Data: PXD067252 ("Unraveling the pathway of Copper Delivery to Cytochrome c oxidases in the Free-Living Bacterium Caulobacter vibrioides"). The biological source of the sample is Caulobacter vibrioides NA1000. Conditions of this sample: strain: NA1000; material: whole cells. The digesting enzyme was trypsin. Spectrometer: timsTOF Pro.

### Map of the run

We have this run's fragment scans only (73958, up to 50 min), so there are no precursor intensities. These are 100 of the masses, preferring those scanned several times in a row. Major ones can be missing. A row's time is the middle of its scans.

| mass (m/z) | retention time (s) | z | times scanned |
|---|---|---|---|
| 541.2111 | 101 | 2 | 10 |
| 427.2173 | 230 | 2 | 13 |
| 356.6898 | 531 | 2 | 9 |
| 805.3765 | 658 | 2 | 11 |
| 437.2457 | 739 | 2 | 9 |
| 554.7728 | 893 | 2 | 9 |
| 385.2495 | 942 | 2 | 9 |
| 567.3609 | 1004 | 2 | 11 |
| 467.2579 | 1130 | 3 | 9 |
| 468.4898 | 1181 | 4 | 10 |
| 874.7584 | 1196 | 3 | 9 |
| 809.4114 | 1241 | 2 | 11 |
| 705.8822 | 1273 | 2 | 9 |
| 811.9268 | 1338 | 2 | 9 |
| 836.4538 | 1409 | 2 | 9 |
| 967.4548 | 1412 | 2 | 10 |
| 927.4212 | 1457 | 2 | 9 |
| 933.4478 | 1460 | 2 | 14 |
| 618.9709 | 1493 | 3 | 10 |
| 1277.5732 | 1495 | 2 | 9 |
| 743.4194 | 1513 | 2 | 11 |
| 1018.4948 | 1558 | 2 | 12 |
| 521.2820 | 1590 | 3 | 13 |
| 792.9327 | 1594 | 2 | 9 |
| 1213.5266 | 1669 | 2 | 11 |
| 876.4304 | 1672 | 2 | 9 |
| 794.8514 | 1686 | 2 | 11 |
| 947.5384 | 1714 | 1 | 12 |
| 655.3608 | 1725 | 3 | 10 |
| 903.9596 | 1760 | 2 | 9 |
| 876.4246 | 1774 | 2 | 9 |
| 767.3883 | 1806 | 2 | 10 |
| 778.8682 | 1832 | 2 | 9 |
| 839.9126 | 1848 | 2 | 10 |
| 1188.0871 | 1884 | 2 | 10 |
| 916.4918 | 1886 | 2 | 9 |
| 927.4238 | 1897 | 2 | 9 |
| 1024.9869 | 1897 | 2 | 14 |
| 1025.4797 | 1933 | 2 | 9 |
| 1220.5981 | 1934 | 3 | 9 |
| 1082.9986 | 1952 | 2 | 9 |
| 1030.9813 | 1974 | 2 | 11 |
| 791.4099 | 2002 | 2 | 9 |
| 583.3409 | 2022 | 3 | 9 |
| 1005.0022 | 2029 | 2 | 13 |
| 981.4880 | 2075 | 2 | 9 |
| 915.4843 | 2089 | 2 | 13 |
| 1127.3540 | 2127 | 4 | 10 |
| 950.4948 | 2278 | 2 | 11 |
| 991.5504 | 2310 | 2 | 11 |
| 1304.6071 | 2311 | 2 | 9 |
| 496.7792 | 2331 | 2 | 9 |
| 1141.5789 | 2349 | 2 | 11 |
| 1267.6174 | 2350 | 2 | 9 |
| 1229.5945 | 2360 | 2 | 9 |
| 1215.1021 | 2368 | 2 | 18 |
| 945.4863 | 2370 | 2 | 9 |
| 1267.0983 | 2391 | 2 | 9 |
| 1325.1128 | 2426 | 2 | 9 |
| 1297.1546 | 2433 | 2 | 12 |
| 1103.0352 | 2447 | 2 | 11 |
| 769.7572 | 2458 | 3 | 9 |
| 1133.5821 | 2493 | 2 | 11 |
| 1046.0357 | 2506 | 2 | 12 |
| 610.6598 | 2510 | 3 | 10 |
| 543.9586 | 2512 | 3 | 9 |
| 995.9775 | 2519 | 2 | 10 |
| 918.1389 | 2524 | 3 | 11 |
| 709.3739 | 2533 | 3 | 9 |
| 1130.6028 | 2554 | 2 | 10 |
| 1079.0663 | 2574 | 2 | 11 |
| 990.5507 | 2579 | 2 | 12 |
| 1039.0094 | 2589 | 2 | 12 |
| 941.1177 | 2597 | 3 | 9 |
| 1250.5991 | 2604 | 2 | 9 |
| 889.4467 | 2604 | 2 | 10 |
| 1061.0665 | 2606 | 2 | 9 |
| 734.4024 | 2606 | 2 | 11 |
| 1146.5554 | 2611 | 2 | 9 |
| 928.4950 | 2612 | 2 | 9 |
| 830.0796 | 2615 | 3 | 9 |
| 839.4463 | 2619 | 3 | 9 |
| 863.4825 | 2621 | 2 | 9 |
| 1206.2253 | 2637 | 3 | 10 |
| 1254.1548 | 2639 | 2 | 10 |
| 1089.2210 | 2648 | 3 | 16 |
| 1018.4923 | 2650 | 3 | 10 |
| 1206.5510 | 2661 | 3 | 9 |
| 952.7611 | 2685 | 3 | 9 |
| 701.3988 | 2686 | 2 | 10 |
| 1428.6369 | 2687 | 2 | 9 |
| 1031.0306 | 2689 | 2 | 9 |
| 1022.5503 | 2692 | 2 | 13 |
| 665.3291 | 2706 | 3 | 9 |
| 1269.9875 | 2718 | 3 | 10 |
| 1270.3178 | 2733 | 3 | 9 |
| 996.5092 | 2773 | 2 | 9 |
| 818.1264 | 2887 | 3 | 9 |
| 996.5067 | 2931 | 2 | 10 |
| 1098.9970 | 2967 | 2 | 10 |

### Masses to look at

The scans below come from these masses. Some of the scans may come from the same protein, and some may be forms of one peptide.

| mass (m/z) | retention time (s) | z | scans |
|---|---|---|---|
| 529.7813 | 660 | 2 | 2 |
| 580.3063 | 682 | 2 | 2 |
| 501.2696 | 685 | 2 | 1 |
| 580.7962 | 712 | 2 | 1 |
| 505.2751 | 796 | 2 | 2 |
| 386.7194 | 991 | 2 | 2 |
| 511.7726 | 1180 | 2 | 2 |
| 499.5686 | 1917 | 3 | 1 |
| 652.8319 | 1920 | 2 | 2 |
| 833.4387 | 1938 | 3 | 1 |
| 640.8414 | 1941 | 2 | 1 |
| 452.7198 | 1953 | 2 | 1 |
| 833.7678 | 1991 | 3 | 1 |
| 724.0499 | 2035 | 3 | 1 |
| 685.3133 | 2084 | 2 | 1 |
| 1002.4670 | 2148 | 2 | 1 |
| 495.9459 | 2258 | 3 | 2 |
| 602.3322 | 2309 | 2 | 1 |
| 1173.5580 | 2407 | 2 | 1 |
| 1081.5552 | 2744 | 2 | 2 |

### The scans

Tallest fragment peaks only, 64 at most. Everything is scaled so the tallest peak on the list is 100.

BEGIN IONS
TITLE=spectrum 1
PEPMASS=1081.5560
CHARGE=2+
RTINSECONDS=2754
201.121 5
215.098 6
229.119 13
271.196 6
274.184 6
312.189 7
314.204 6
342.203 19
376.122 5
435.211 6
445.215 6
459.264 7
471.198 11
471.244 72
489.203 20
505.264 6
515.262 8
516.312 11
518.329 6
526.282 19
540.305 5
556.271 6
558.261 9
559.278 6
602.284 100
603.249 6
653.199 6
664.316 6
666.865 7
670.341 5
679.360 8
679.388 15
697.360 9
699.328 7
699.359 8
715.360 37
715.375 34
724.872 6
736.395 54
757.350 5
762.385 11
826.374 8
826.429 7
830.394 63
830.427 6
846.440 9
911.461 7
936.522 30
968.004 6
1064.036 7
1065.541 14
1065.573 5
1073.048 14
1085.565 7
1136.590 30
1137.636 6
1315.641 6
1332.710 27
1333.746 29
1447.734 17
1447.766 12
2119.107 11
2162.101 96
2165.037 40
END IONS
Matches: {"DLIEMLDPVAESLGYEIVR": "high, 99%"}
Fragment assignments: 274.184 y2 | 516.312 y4 | 679.388 y5 | 736.395 y6 | 936.522 y8 | 1065.573 y9 | 1136.590 y10 | 1332.710 y12 | 666.865 y12^2 | 1447.734 y13 | 846.440 y15^2 | 229.119 b2 | 342.203 b3 | 471.244 b4 | 602.284 b5 | 715.375 b6 | 830.394 b7 | 697.360 b6-18 | 201.121 a2 | 314.204 a3 | 1073.048 parent-17^2 | 2162.101 parent | 489.203 int(EMLD) | 505.264 int(YEIV)

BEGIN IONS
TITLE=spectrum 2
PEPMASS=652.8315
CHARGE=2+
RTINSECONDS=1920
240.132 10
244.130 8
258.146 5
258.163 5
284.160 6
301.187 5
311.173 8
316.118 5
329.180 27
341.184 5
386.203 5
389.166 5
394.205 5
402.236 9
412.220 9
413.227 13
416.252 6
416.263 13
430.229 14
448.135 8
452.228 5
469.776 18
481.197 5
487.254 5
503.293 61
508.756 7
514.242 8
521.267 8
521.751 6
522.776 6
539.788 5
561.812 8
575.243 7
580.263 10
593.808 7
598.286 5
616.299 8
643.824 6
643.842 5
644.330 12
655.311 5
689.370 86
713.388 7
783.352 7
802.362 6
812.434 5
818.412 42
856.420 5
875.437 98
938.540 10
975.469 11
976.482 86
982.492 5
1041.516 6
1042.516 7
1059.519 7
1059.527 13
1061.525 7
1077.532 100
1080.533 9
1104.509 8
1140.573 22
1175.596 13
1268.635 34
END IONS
Matches: {"AGVTTGEWSGALR": "high, 99%"}
Fragment assignments: 416.263 y4 | 503.293 y5 | 689.370 y6 | 818.412 y7 | 875.437 y8 | 976.482 y9 | 1077.532 y10 | 329.180 b4 | 430.229 b5 | 487.254 b6 | 616.299 b7 | 802.362 b8 | 1059.519 y10-18 | 311.173 b4-18 | 412.220 b5-18 | 598.286 b7-18 | 301.187 a4 | 402.236 a5 | 643.824 parent-18^2 | 644.330 parent-17^2 | 240.132 int(GVT-18) | 258.146 int(GVT) | 389.166 int(TTGE)

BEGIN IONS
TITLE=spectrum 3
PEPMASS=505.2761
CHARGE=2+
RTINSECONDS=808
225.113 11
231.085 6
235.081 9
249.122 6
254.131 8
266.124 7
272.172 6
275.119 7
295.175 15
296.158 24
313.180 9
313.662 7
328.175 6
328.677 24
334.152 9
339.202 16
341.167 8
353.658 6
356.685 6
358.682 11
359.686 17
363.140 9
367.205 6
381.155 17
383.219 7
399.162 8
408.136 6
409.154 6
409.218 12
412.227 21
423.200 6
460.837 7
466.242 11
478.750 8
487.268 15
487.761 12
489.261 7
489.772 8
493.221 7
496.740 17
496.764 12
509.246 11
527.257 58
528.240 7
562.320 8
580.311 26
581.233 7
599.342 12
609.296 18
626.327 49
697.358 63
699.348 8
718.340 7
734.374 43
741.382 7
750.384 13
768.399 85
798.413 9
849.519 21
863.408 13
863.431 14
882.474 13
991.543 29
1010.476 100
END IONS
Matches: unassigned

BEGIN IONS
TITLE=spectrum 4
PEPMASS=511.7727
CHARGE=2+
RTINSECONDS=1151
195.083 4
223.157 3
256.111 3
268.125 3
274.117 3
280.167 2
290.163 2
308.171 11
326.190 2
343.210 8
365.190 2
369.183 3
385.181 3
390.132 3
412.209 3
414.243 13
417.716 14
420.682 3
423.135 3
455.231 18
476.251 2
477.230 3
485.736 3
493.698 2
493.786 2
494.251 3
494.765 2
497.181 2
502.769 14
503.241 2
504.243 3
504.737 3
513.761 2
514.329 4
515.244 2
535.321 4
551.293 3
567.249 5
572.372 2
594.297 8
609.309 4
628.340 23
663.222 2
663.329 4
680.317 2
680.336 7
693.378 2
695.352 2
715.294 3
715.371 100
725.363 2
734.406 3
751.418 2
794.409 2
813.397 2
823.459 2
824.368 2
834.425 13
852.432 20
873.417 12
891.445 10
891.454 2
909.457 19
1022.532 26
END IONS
Matches: {"LGHSDVAPAR": "high, 99%"}
Fragment assignments: 343.210 y3 | 414.243 y4 | 628.340 y6 | 715.371 y7 | 852.432 y8 | 909.457 y9 | 455.231 y9^2 | 308.171 b3 | 609.309 b6 | 680.336 b7 | 834.425 y8-18 | 417.716 y8-18^2 | 891.445 y9-18 | 290.163 b3-18 | 502.769 parent-18^2 | 1022.532 parent

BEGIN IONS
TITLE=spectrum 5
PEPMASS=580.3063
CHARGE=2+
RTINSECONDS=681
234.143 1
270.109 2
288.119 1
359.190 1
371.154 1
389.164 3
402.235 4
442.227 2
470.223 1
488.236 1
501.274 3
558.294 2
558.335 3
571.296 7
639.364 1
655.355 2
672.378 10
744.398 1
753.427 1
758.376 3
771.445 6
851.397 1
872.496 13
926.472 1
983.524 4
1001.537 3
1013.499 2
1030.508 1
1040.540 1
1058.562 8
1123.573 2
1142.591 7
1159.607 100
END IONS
Matches: {"TGETVNRPASK": "high, 99%"}
Fragment assignments: 234.143 y2 | 402.235 y4 | 558.335 y5 | 672.378 y6 | 771.445 y7 | 872.496 y8 | 1001.537 y9 | 501.274 y9^2 | 1058.562 y10 | 288.119 b3 | 389.164 b4 | 488.236 b5 | 758.376 b7 | 926.472 b9 | 1013.499 b10 | 655.355 y6-17 | 753.427 y7-18 | 983.524 y9-18 | 1040.540 y10-18 | 270.109 b3-18 | 371.154 b4-18 | 470.223 b5-18 | 571.296 parent-18^2 | 1159.607 parent

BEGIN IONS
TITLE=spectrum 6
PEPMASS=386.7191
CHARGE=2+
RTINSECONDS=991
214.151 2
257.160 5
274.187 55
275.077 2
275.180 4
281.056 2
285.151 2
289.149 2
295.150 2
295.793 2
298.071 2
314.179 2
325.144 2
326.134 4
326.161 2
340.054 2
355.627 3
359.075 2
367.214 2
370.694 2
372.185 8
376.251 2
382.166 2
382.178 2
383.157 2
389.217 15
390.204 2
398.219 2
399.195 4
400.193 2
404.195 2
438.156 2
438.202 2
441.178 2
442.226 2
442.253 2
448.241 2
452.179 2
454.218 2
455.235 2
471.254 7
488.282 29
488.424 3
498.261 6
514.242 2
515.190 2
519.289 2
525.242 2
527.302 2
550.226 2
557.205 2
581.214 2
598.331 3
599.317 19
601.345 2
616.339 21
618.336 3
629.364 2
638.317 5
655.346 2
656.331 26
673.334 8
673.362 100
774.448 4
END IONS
Matches: {"VGQVDVR": "high, 99%"}
Fragment assignments: 274.187 y2 | 389.217 y3 | 488.282 y4 | 616.339 y5 | 673.362 y6 | 372.185 y3-17 | 471.254 y4-17 | 598.331 y5-18 | 599.317 y5-17 | 655.346 y6-18 | 656.331 y6-17 | 257.160 a3 | 442.226 int(QVDV)

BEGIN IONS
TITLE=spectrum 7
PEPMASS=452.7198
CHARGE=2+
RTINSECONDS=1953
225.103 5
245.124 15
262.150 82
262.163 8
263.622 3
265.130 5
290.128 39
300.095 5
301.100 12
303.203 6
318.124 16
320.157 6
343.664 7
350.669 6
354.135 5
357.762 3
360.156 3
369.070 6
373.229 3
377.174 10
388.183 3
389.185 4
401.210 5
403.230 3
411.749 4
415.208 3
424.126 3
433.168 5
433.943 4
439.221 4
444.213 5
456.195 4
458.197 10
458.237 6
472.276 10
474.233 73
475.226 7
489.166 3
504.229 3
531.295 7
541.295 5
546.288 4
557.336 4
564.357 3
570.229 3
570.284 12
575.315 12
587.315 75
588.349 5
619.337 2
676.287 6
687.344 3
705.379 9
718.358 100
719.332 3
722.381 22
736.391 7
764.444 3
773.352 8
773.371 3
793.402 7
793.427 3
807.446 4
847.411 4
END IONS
Matches: {"WMIPDSR": "high, 99%"}
Fragment assignments: 262.150 y2 | 377.174 y3 | 474.233 y4 | 587.315 y5 | 718.358 y6 | 318.124 b2 | 245.124 y2-17 | 360.156 y3-17 | 570.284 y5-17 | 290.128 a2 | 444.213 parent-17^2

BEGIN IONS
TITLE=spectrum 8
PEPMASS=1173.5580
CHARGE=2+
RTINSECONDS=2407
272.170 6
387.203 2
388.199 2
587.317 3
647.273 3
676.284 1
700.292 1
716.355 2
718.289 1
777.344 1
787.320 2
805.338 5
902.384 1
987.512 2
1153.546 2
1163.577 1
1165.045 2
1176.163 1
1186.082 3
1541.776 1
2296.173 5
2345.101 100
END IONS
Matches: {"WTETEASPLSAGESAIETVDPR": "fairly high, 90%"}
Fragment assignments: 272.170 y2 | 387.203 y3 | 587.317 y5 | 716.355 y6 | 987.512 y9 | 1541.776 y15 | 647.273 b5 | 805.338 b7 | 902.384 b8 | 700.292 b6-18 | 787.320 b7-18 | 777.344 a7 | 1165.045 parent-17^2

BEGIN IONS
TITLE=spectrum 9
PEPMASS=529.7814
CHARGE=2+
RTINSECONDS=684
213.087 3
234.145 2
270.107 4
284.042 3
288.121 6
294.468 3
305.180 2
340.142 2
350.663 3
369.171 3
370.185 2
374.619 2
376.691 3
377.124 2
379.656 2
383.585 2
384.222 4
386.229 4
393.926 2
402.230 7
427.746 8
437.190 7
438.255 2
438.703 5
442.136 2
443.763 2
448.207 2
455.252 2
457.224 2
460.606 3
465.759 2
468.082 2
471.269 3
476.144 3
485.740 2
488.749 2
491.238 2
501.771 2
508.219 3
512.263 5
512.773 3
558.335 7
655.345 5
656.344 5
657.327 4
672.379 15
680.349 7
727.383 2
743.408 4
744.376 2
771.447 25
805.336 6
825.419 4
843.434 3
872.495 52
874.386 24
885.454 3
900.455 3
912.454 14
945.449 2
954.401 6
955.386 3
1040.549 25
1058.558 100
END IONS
Compared with scan 5, the neutral mass is about 101.05 Da lighter. The peaks in common include that scan's y2, y4, y5, y6, y7 and y8. Shifted by that mass: scan 5's b4 to 288.121 (b3 here), b7 to 657.327 (b6 here), b9 to 825.419 (b8 here), b10 to 912.454 (b9 here).
Matches: {"GETVNRPASK": "high, 99%"}
Fragment assignments: 234.145 y2 | 305.180 y3 | 402.230 y4 | 558.335 y5 | 672.379 y6 | 771.447 y7 | 386.229 y7^2 | 872.495 y8 | 288.121 b3 | 657.327 b6 | 825.419 b8 | 912.454 b9 | 384.222 y4-18 | 655.345 y6-17 | 427.746 y8-18^2 | 270.107 b3-18 | 1058.558 parent | 471.269 int(TVNR)

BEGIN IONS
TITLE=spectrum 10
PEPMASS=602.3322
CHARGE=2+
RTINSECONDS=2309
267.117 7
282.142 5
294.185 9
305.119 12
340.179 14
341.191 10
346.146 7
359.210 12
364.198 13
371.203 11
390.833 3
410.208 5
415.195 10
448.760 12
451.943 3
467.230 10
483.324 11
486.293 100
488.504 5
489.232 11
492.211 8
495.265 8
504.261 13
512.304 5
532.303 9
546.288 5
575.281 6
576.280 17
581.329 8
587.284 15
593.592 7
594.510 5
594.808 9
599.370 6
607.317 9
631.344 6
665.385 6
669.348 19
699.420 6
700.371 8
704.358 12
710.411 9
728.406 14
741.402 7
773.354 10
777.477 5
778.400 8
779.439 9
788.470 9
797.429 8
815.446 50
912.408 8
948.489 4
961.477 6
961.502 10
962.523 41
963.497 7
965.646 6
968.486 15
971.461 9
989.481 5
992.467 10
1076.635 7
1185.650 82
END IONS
Matches: {"QLFSEIPLEK": "high, 99%"}
Fragment assignments: 486.293 y4 | 599.370 y5 | 728.406 y6 | 962.523 y8 | 815.446 b7 | 710.411 y6-18 | 371.203 b3-18 | 587.284 b5-18 | 700.371 b6-18 | 797.429 b7-18

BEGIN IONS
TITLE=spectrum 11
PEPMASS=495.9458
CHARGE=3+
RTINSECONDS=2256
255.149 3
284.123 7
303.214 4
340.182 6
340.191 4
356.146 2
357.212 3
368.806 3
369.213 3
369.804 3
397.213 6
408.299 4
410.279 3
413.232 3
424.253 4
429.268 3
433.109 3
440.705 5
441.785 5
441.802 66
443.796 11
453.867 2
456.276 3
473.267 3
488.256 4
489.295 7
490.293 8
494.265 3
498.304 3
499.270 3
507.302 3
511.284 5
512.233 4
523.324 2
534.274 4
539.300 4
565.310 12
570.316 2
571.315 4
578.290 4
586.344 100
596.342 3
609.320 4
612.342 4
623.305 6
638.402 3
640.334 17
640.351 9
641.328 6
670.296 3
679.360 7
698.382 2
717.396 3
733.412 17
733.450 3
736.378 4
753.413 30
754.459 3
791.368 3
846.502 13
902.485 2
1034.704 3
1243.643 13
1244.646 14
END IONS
Matches: {"KIDPGELFPWKR": "high, 99%"}
Fragment assignments: 303.214 y2 | 489.295 y3 | 586.344 y4 | 733.412 y5 | 846.502 y6 | 565.310 y9^2 | 1244.646 y10 | 679.360 y11^2 | 357.212 b3 | 511.284 b5 | 640.334 b6 | 753.413 b7 | 499.270 b9^2 | 340.182 b3-17 | 494.265 b5-17 | 623.305 b6-17 | 736.378 b7-17 | 284.123 int(PGE) | 641.328 int(PGELFP)

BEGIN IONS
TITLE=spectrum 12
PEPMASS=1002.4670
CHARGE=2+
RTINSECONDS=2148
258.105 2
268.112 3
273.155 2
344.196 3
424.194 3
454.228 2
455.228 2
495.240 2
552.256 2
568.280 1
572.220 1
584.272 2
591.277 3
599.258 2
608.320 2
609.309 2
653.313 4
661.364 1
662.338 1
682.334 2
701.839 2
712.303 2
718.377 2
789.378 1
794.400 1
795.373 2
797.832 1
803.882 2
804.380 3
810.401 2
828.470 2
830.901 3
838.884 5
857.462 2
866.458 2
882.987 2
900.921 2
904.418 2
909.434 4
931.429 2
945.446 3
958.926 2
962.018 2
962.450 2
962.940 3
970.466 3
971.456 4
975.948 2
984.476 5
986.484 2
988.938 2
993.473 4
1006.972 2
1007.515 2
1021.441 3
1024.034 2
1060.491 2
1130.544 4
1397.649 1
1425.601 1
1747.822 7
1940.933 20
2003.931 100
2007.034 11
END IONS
Matches: {"M[+15.9949]LYALHEAAYYASTPMR": "fairly high, 90%"}
Fragment assignments: 662.338 y6 | 1130.544 y10 | 424.194 b3 | 608.320 b5 | 970.466 y8-18 | 993.473 parent-18^2

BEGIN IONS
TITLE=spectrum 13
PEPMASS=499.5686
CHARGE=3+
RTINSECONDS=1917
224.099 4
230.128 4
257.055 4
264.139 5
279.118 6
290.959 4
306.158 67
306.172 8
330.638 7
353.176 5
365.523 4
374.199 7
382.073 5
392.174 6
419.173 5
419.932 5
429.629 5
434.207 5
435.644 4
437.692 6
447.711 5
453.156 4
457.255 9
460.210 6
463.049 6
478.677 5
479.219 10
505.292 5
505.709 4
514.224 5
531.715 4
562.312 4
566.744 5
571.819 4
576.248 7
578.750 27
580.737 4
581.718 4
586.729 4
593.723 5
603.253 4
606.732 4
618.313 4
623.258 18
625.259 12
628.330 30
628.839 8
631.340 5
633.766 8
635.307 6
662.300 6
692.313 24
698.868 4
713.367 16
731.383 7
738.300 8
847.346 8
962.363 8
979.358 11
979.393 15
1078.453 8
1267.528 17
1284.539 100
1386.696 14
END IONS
Matches: {"LVQFDRDMADMR": "high, 99%"}
Fragment assignments: 306.158 y2 | 623.258 y5 | 738.300 y6 | 578.750 y9^2 | 1284.539 y10 | 692.313 y11^2 | 1267.528 y10-17 | 633.766 y10-18^2

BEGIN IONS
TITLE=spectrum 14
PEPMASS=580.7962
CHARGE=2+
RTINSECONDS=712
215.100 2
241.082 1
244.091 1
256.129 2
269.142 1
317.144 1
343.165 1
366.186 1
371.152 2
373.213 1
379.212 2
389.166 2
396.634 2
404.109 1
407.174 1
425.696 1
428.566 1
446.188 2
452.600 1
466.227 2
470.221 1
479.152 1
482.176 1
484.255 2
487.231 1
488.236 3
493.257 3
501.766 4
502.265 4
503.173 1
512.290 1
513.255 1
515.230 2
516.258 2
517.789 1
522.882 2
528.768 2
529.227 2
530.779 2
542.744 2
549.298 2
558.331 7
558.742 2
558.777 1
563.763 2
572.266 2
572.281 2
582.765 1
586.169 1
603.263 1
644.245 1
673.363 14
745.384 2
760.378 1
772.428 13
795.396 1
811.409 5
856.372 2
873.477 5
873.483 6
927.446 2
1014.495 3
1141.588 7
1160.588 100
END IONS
Relative to scan 5, this peptide measures about 0.98 Da heavier. Shared peaks include that scan's b4, b5 and y5. Moved by the same mass: that scan's b9 to 927.446, b10 to 1014.495, y6 to 673.363, y7 to 772.428, y8 to 873.477.
Matches: {"TGETVN[+0.9840]RPASK": "high, 99%"}
Fragment assignments: 558.331 y5 | 673.363 y6 | 772.428 y7 | 873.477 y8 | 501.766 y9^2 | 389.166 b4 | 488.236 b5 | 603.263 b6 | 927.446 b9 | 1014.495 b10 | 493.257 y9-17^2 | 371.152 b4-18 | 470.221 b5-18 | 572.281 parent-17^2 | 1160.588 parent | 256.129 int(PAS) | 502.265 y9^2 13C

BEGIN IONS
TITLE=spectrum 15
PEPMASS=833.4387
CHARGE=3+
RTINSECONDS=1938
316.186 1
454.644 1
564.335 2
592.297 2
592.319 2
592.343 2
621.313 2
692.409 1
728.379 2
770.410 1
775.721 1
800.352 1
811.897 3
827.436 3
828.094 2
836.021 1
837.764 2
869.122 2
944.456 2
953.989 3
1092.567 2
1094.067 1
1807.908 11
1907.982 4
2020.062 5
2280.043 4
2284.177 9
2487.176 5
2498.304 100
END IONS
Matches: {"TLTYLVGKPGLDGHSNGAEQIATR": "fairly high, 90%"}
Fragment assignments: 592.297 y11^2 | 811.897 y16^2 | 1807.908 y18 | 953.989 y19^2 | 2020.062 y20 | 728.379 y21^3 | 2284.177 y22 | 316.186 b3 | 592.343 b5 | 770.410 b15^2 | 827.436 b16^2 | 2498.304 parent

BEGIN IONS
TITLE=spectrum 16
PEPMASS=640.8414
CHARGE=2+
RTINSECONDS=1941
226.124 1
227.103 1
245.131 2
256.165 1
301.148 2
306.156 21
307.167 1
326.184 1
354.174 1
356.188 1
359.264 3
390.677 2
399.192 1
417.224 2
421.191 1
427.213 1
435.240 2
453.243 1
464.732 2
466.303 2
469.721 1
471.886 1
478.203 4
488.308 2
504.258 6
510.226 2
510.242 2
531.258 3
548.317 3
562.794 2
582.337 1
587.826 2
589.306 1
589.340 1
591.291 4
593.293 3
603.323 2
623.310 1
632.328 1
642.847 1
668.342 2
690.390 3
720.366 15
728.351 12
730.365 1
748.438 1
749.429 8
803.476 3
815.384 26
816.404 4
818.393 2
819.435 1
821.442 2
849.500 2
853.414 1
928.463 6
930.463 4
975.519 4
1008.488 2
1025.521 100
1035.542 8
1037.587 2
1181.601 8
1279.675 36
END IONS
Matches: {"VGVPISHLGDMR": "high, 99%"}
Fragment assignments: 306.156 y2 | 421.191 y3 | 478.203 y4 | 591.291 y5 | 728.351 y6 | 815.384 y7 | 928.463 y8 | 464.732 y8^2 | 1025.521 y9 | 562.794 y10^2 | 1181.601 y11 | 256.165 b3 | 466.303 b5 | 690.390 b7 | 803.476 b8 | 975.519 b10 | 399.192 y7-18^2 | 1008.488 y9-17 | 504.258 y9-18^2 | 632.328 parent-17^2 | 548.317 int(PISHL)
Another precursor seems to contribute: DKGMVPYEIVK (2+), giving 301.148 b3 | 359.264 y3 | 488.308 y4 | 531.258 b5

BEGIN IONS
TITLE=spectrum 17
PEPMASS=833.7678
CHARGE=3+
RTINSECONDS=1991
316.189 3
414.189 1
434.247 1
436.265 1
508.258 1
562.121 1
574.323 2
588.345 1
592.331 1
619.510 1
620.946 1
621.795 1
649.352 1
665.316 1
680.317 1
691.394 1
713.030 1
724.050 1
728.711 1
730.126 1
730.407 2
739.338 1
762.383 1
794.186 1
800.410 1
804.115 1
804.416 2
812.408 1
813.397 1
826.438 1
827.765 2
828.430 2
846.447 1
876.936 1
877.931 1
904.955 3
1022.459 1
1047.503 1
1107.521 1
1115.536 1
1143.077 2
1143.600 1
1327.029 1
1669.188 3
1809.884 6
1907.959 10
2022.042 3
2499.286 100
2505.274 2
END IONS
Matches: {"TLTYLVGKPGLDGHSN[+0.9840]GAEQIATR": "low, 40%", "anything else": "low, 60%"}
Fragment assignments: 588.345 y5 | 1047.503 y10 | 904.955 y18^2 | 1907.959 y19 | 1143.077 y22^2 | 762.383 y22^3 | 316.189 b3 | 592.331 b5 | 691.394 b6 | 828.430 y8-17 | 574.323 b5-18 | 730.407 b7-18 | 649.352 b13-18^2 | 827.765 parent-18^3 | 2499.286 parent

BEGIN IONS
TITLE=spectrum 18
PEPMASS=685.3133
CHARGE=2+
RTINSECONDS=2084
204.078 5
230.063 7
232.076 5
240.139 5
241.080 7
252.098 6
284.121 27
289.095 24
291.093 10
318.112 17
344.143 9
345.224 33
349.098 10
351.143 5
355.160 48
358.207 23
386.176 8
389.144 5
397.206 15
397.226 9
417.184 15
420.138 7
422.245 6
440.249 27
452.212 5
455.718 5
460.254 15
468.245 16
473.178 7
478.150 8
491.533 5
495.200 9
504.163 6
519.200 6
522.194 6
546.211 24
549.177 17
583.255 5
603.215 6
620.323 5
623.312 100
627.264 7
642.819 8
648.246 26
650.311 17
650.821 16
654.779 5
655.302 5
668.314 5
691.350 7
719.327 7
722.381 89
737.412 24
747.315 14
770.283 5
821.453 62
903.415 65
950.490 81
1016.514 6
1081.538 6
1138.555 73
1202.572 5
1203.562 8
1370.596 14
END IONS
Matches: {"AC[+57.0215]GMEVVYDGIR": "high, 99%"}
Fragment assignments: 345.224 y3 | 460.254 y4 | 623.312 y5 | 722.381 y6 | 821.453 y7 | 950.490 y8 | 1081.538 y9 | 1138.555 y10 | 232.076 b2 | 289.095 b3 | 420.138 b4 | 549.177 b5 | 648.246 b6 | 747.315 b7 | 204.078 a2 | 318.112 int(GME) | 349.098 int(C[+57.0215]GM)

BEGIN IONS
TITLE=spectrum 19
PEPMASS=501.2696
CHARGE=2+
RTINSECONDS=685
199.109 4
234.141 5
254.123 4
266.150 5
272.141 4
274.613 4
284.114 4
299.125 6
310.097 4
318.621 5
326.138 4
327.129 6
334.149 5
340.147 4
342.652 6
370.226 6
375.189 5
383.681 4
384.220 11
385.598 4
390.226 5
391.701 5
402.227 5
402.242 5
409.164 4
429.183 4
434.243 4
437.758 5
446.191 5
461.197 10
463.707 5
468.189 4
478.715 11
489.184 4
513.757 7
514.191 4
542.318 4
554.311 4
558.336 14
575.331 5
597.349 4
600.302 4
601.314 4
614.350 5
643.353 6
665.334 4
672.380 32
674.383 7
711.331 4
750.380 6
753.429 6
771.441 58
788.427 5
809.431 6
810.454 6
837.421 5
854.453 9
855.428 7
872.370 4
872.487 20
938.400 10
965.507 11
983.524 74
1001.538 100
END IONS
Relative to scan 9, this peptide measures about 57.02 Da lighter. Recurring here: that scan's y2, y5, y6, y7 and y8. Moved by the same mass: scan 9's b6 to 600.302 (b5 here), b9 to 855.428 (b8 here).
Matches: {"ETVNRPASK": "high, 99%"}
Fragment assignments: 234.141 y2 | 402.242 y4 | 558.336 y5 | 672.380 y6 | 771.441 y7 | 872.487 y8 | 600.302 b5 | 855.428 b8 | 384.220 y4-18 | 753.429 y7-18 | 750.380 b7-18 | 837.421 b8-18 | 1001.538 parent

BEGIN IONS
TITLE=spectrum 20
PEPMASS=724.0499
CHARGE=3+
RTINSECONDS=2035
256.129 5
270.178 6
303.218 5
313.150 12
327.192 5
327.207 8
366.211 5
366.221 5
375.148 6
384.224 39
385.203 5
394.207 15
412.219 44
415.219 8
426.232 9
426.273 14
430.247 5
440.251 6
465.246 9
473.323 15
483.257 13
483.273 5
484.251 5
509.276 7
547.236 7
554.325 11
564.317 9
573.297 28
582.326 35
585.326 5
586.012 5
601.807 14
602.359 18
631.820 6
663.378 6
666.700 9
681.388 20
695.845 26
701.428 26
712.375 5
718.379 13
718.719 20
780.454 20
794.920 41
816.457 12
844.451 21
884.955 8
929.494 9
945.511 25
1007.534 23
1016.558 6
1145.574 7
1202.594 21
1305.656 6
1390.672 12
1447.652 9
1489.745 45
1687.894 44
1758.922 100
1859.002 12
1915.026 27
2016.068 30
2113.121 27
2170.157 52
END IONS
Matches: {"GPTGVAVVVSTGEAEDVEAVKR": "high, 99%"}
Fragment assignments: 303.218 y2 | 473.323 y4 | 602.359 y5 | 701.428 y6 | 816.457 y7 | 945.511 y8 | 1145.574 y10 | 573.297 y10^2 | 1202.594 y11 | 601.807 y11^2 | 1390.672 y13 | 695.845 y13^2 | 1489.745 y14 | 794.920 y15^2 | 1687.894 y16 | 844.451 y16^2 | 1758.922 y17 | 929.494 y18^2 | 1915.026 y19 | 2016.068 y20 | 2113.121 y21 | 256.129 b3 | 313.150 b4 | 412.219 b5 | 483.257 b6 | 582.326 b7 | 681.388 b8 | 780.454 b9 | 585.326 y5-17 | 394.207 b5-18 | 465.246 b6-18 | 564.317 b7-18 | 663.378 b8-18 | 1007.534 b12-18 | 384.224 a5 | 718.379 parent-17^3 | 426.232 int(PTGVA) | 718.719 parent-17^3 13C

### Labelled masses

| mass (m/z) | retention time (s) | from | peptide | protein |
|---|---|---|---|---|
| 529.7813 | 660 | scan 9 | GETVNRPASK | hup |
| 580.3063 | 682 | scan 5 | TGETVNRPASK | hup |
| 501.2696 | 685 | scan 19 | ETVNRPASK | hup |
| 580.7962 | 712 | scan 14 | TGETVN[+0.9840]RPASK | hup |
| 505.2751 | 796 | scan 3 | not assigned | - |
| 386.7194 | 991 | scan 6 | VGQVDVR | Poly(3-hydroxyalkanoate) depolymerase (A0A0H3C4T8) |
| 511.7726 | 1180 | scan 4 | LGHSDVAPAR | N-acetylmuramoyl-L-alanine amidase (A0A0H3CAA9) |
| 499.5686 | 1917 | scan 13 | LVQFDRDMADMR | Poly(3-hydroxyalkanoate) depolymerase (A0A0H3C4T8) |
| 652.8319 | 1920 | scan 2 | AGVTTGEWSGALR | Methylmalonyl-CoA mutase MeaA-like protein (A0A0H3CCK3) |
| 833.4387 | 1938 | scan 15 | TLTYLVGKPGLDGHSNGAEQIATR | Methylmalonyl-CoA mutase MeaA-like protein (A0A0H3CCK3) |
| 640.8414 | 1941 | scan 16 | VGVPISHLGDMR | Methylmalonyl-CoA mutase MeaA-like protein (A0A0H3CCK3) |
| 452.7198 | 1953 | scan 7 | WMIPDSR | N-acetylmuramoyl-L-alanine amidase (A0A0H3CAA9) |
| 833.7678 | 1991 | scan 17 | TLTYLVGKPGLDGHSN[+0.9840]GAEQIATR (only a guess) | Methylmalonyl-CoA mutase MeaA-like protein (A0A0H3CCK3), if the peptide is right |
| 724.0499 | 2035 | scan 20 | GPTGVAVVVSTGEAEDVEAVKR | Methylmalonyl-CoA mutase MeaA-like protein (A0A0H3CCK3) |
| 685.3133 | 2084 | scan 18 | AC[+57.0215]GMEVVYDGIR | Methylmalonyl-CoA mutase MeaA-like protein (A0A0H3CCK3) |
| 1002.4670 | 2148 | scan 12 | M[+15.9949]LYALHEAAYYASTPMR | Poly(3-hydroxyalkanoate) depolymerase (A0A0H3C4T8) |
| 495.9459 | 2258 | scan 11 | KIDPGELFPWKR | N-acetylmuramoyl-L-alanine amidase (A0A0H3CAA9) |
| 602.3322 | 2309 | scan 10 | QLFSEIPLEK | Methylmalonyl-CoA mutase MeaA-like protein (A0A0H3CCK3) |
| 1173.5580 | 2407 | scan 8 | WTETEASPLSAGESAIETVDPR | Methylmalonyl-CoA mutase MeaA-like protein (A0A0H3CCK3) |
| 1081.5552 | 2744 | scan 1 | DLIEMLDPVAESLGYEIVR | rimP |

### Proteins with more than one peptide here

- Scans 2, 8, 10, 15, 16, 18 and 20: 7 peptides of Methylmalonyl-CoA mutase MeaA-like protein (CCNA_03177, A0A0H3CCK3). These scans cover residues 69-90, 406-427, 475-487, 495-516, 528-551 and 554-565 of its 662 residues. Scan 17 may belong here too.
- Scans 4, 7 and 11: 3 peptides of N-acetylmuramoyl-L-alanine amidase (CCNA_02650, A0A0H3CAA9). These scans cover residues 123-129 and 131-152 of its 242 residues.
- Scans 5, 9, 14 and 19: 3 peptides of DNA-binding protein HU (hup, B8GX11). These scans cover residues 66-76 of its 92 residues.
- Scans 6, 12 and 13: 3 peptides of Poly(3-hydroxyalkanoate) depolymerase (CCNA_00250, A0A0H3C4T8). These scans cover residues 1-17, 69-75 and 89-100 of its 420 residues.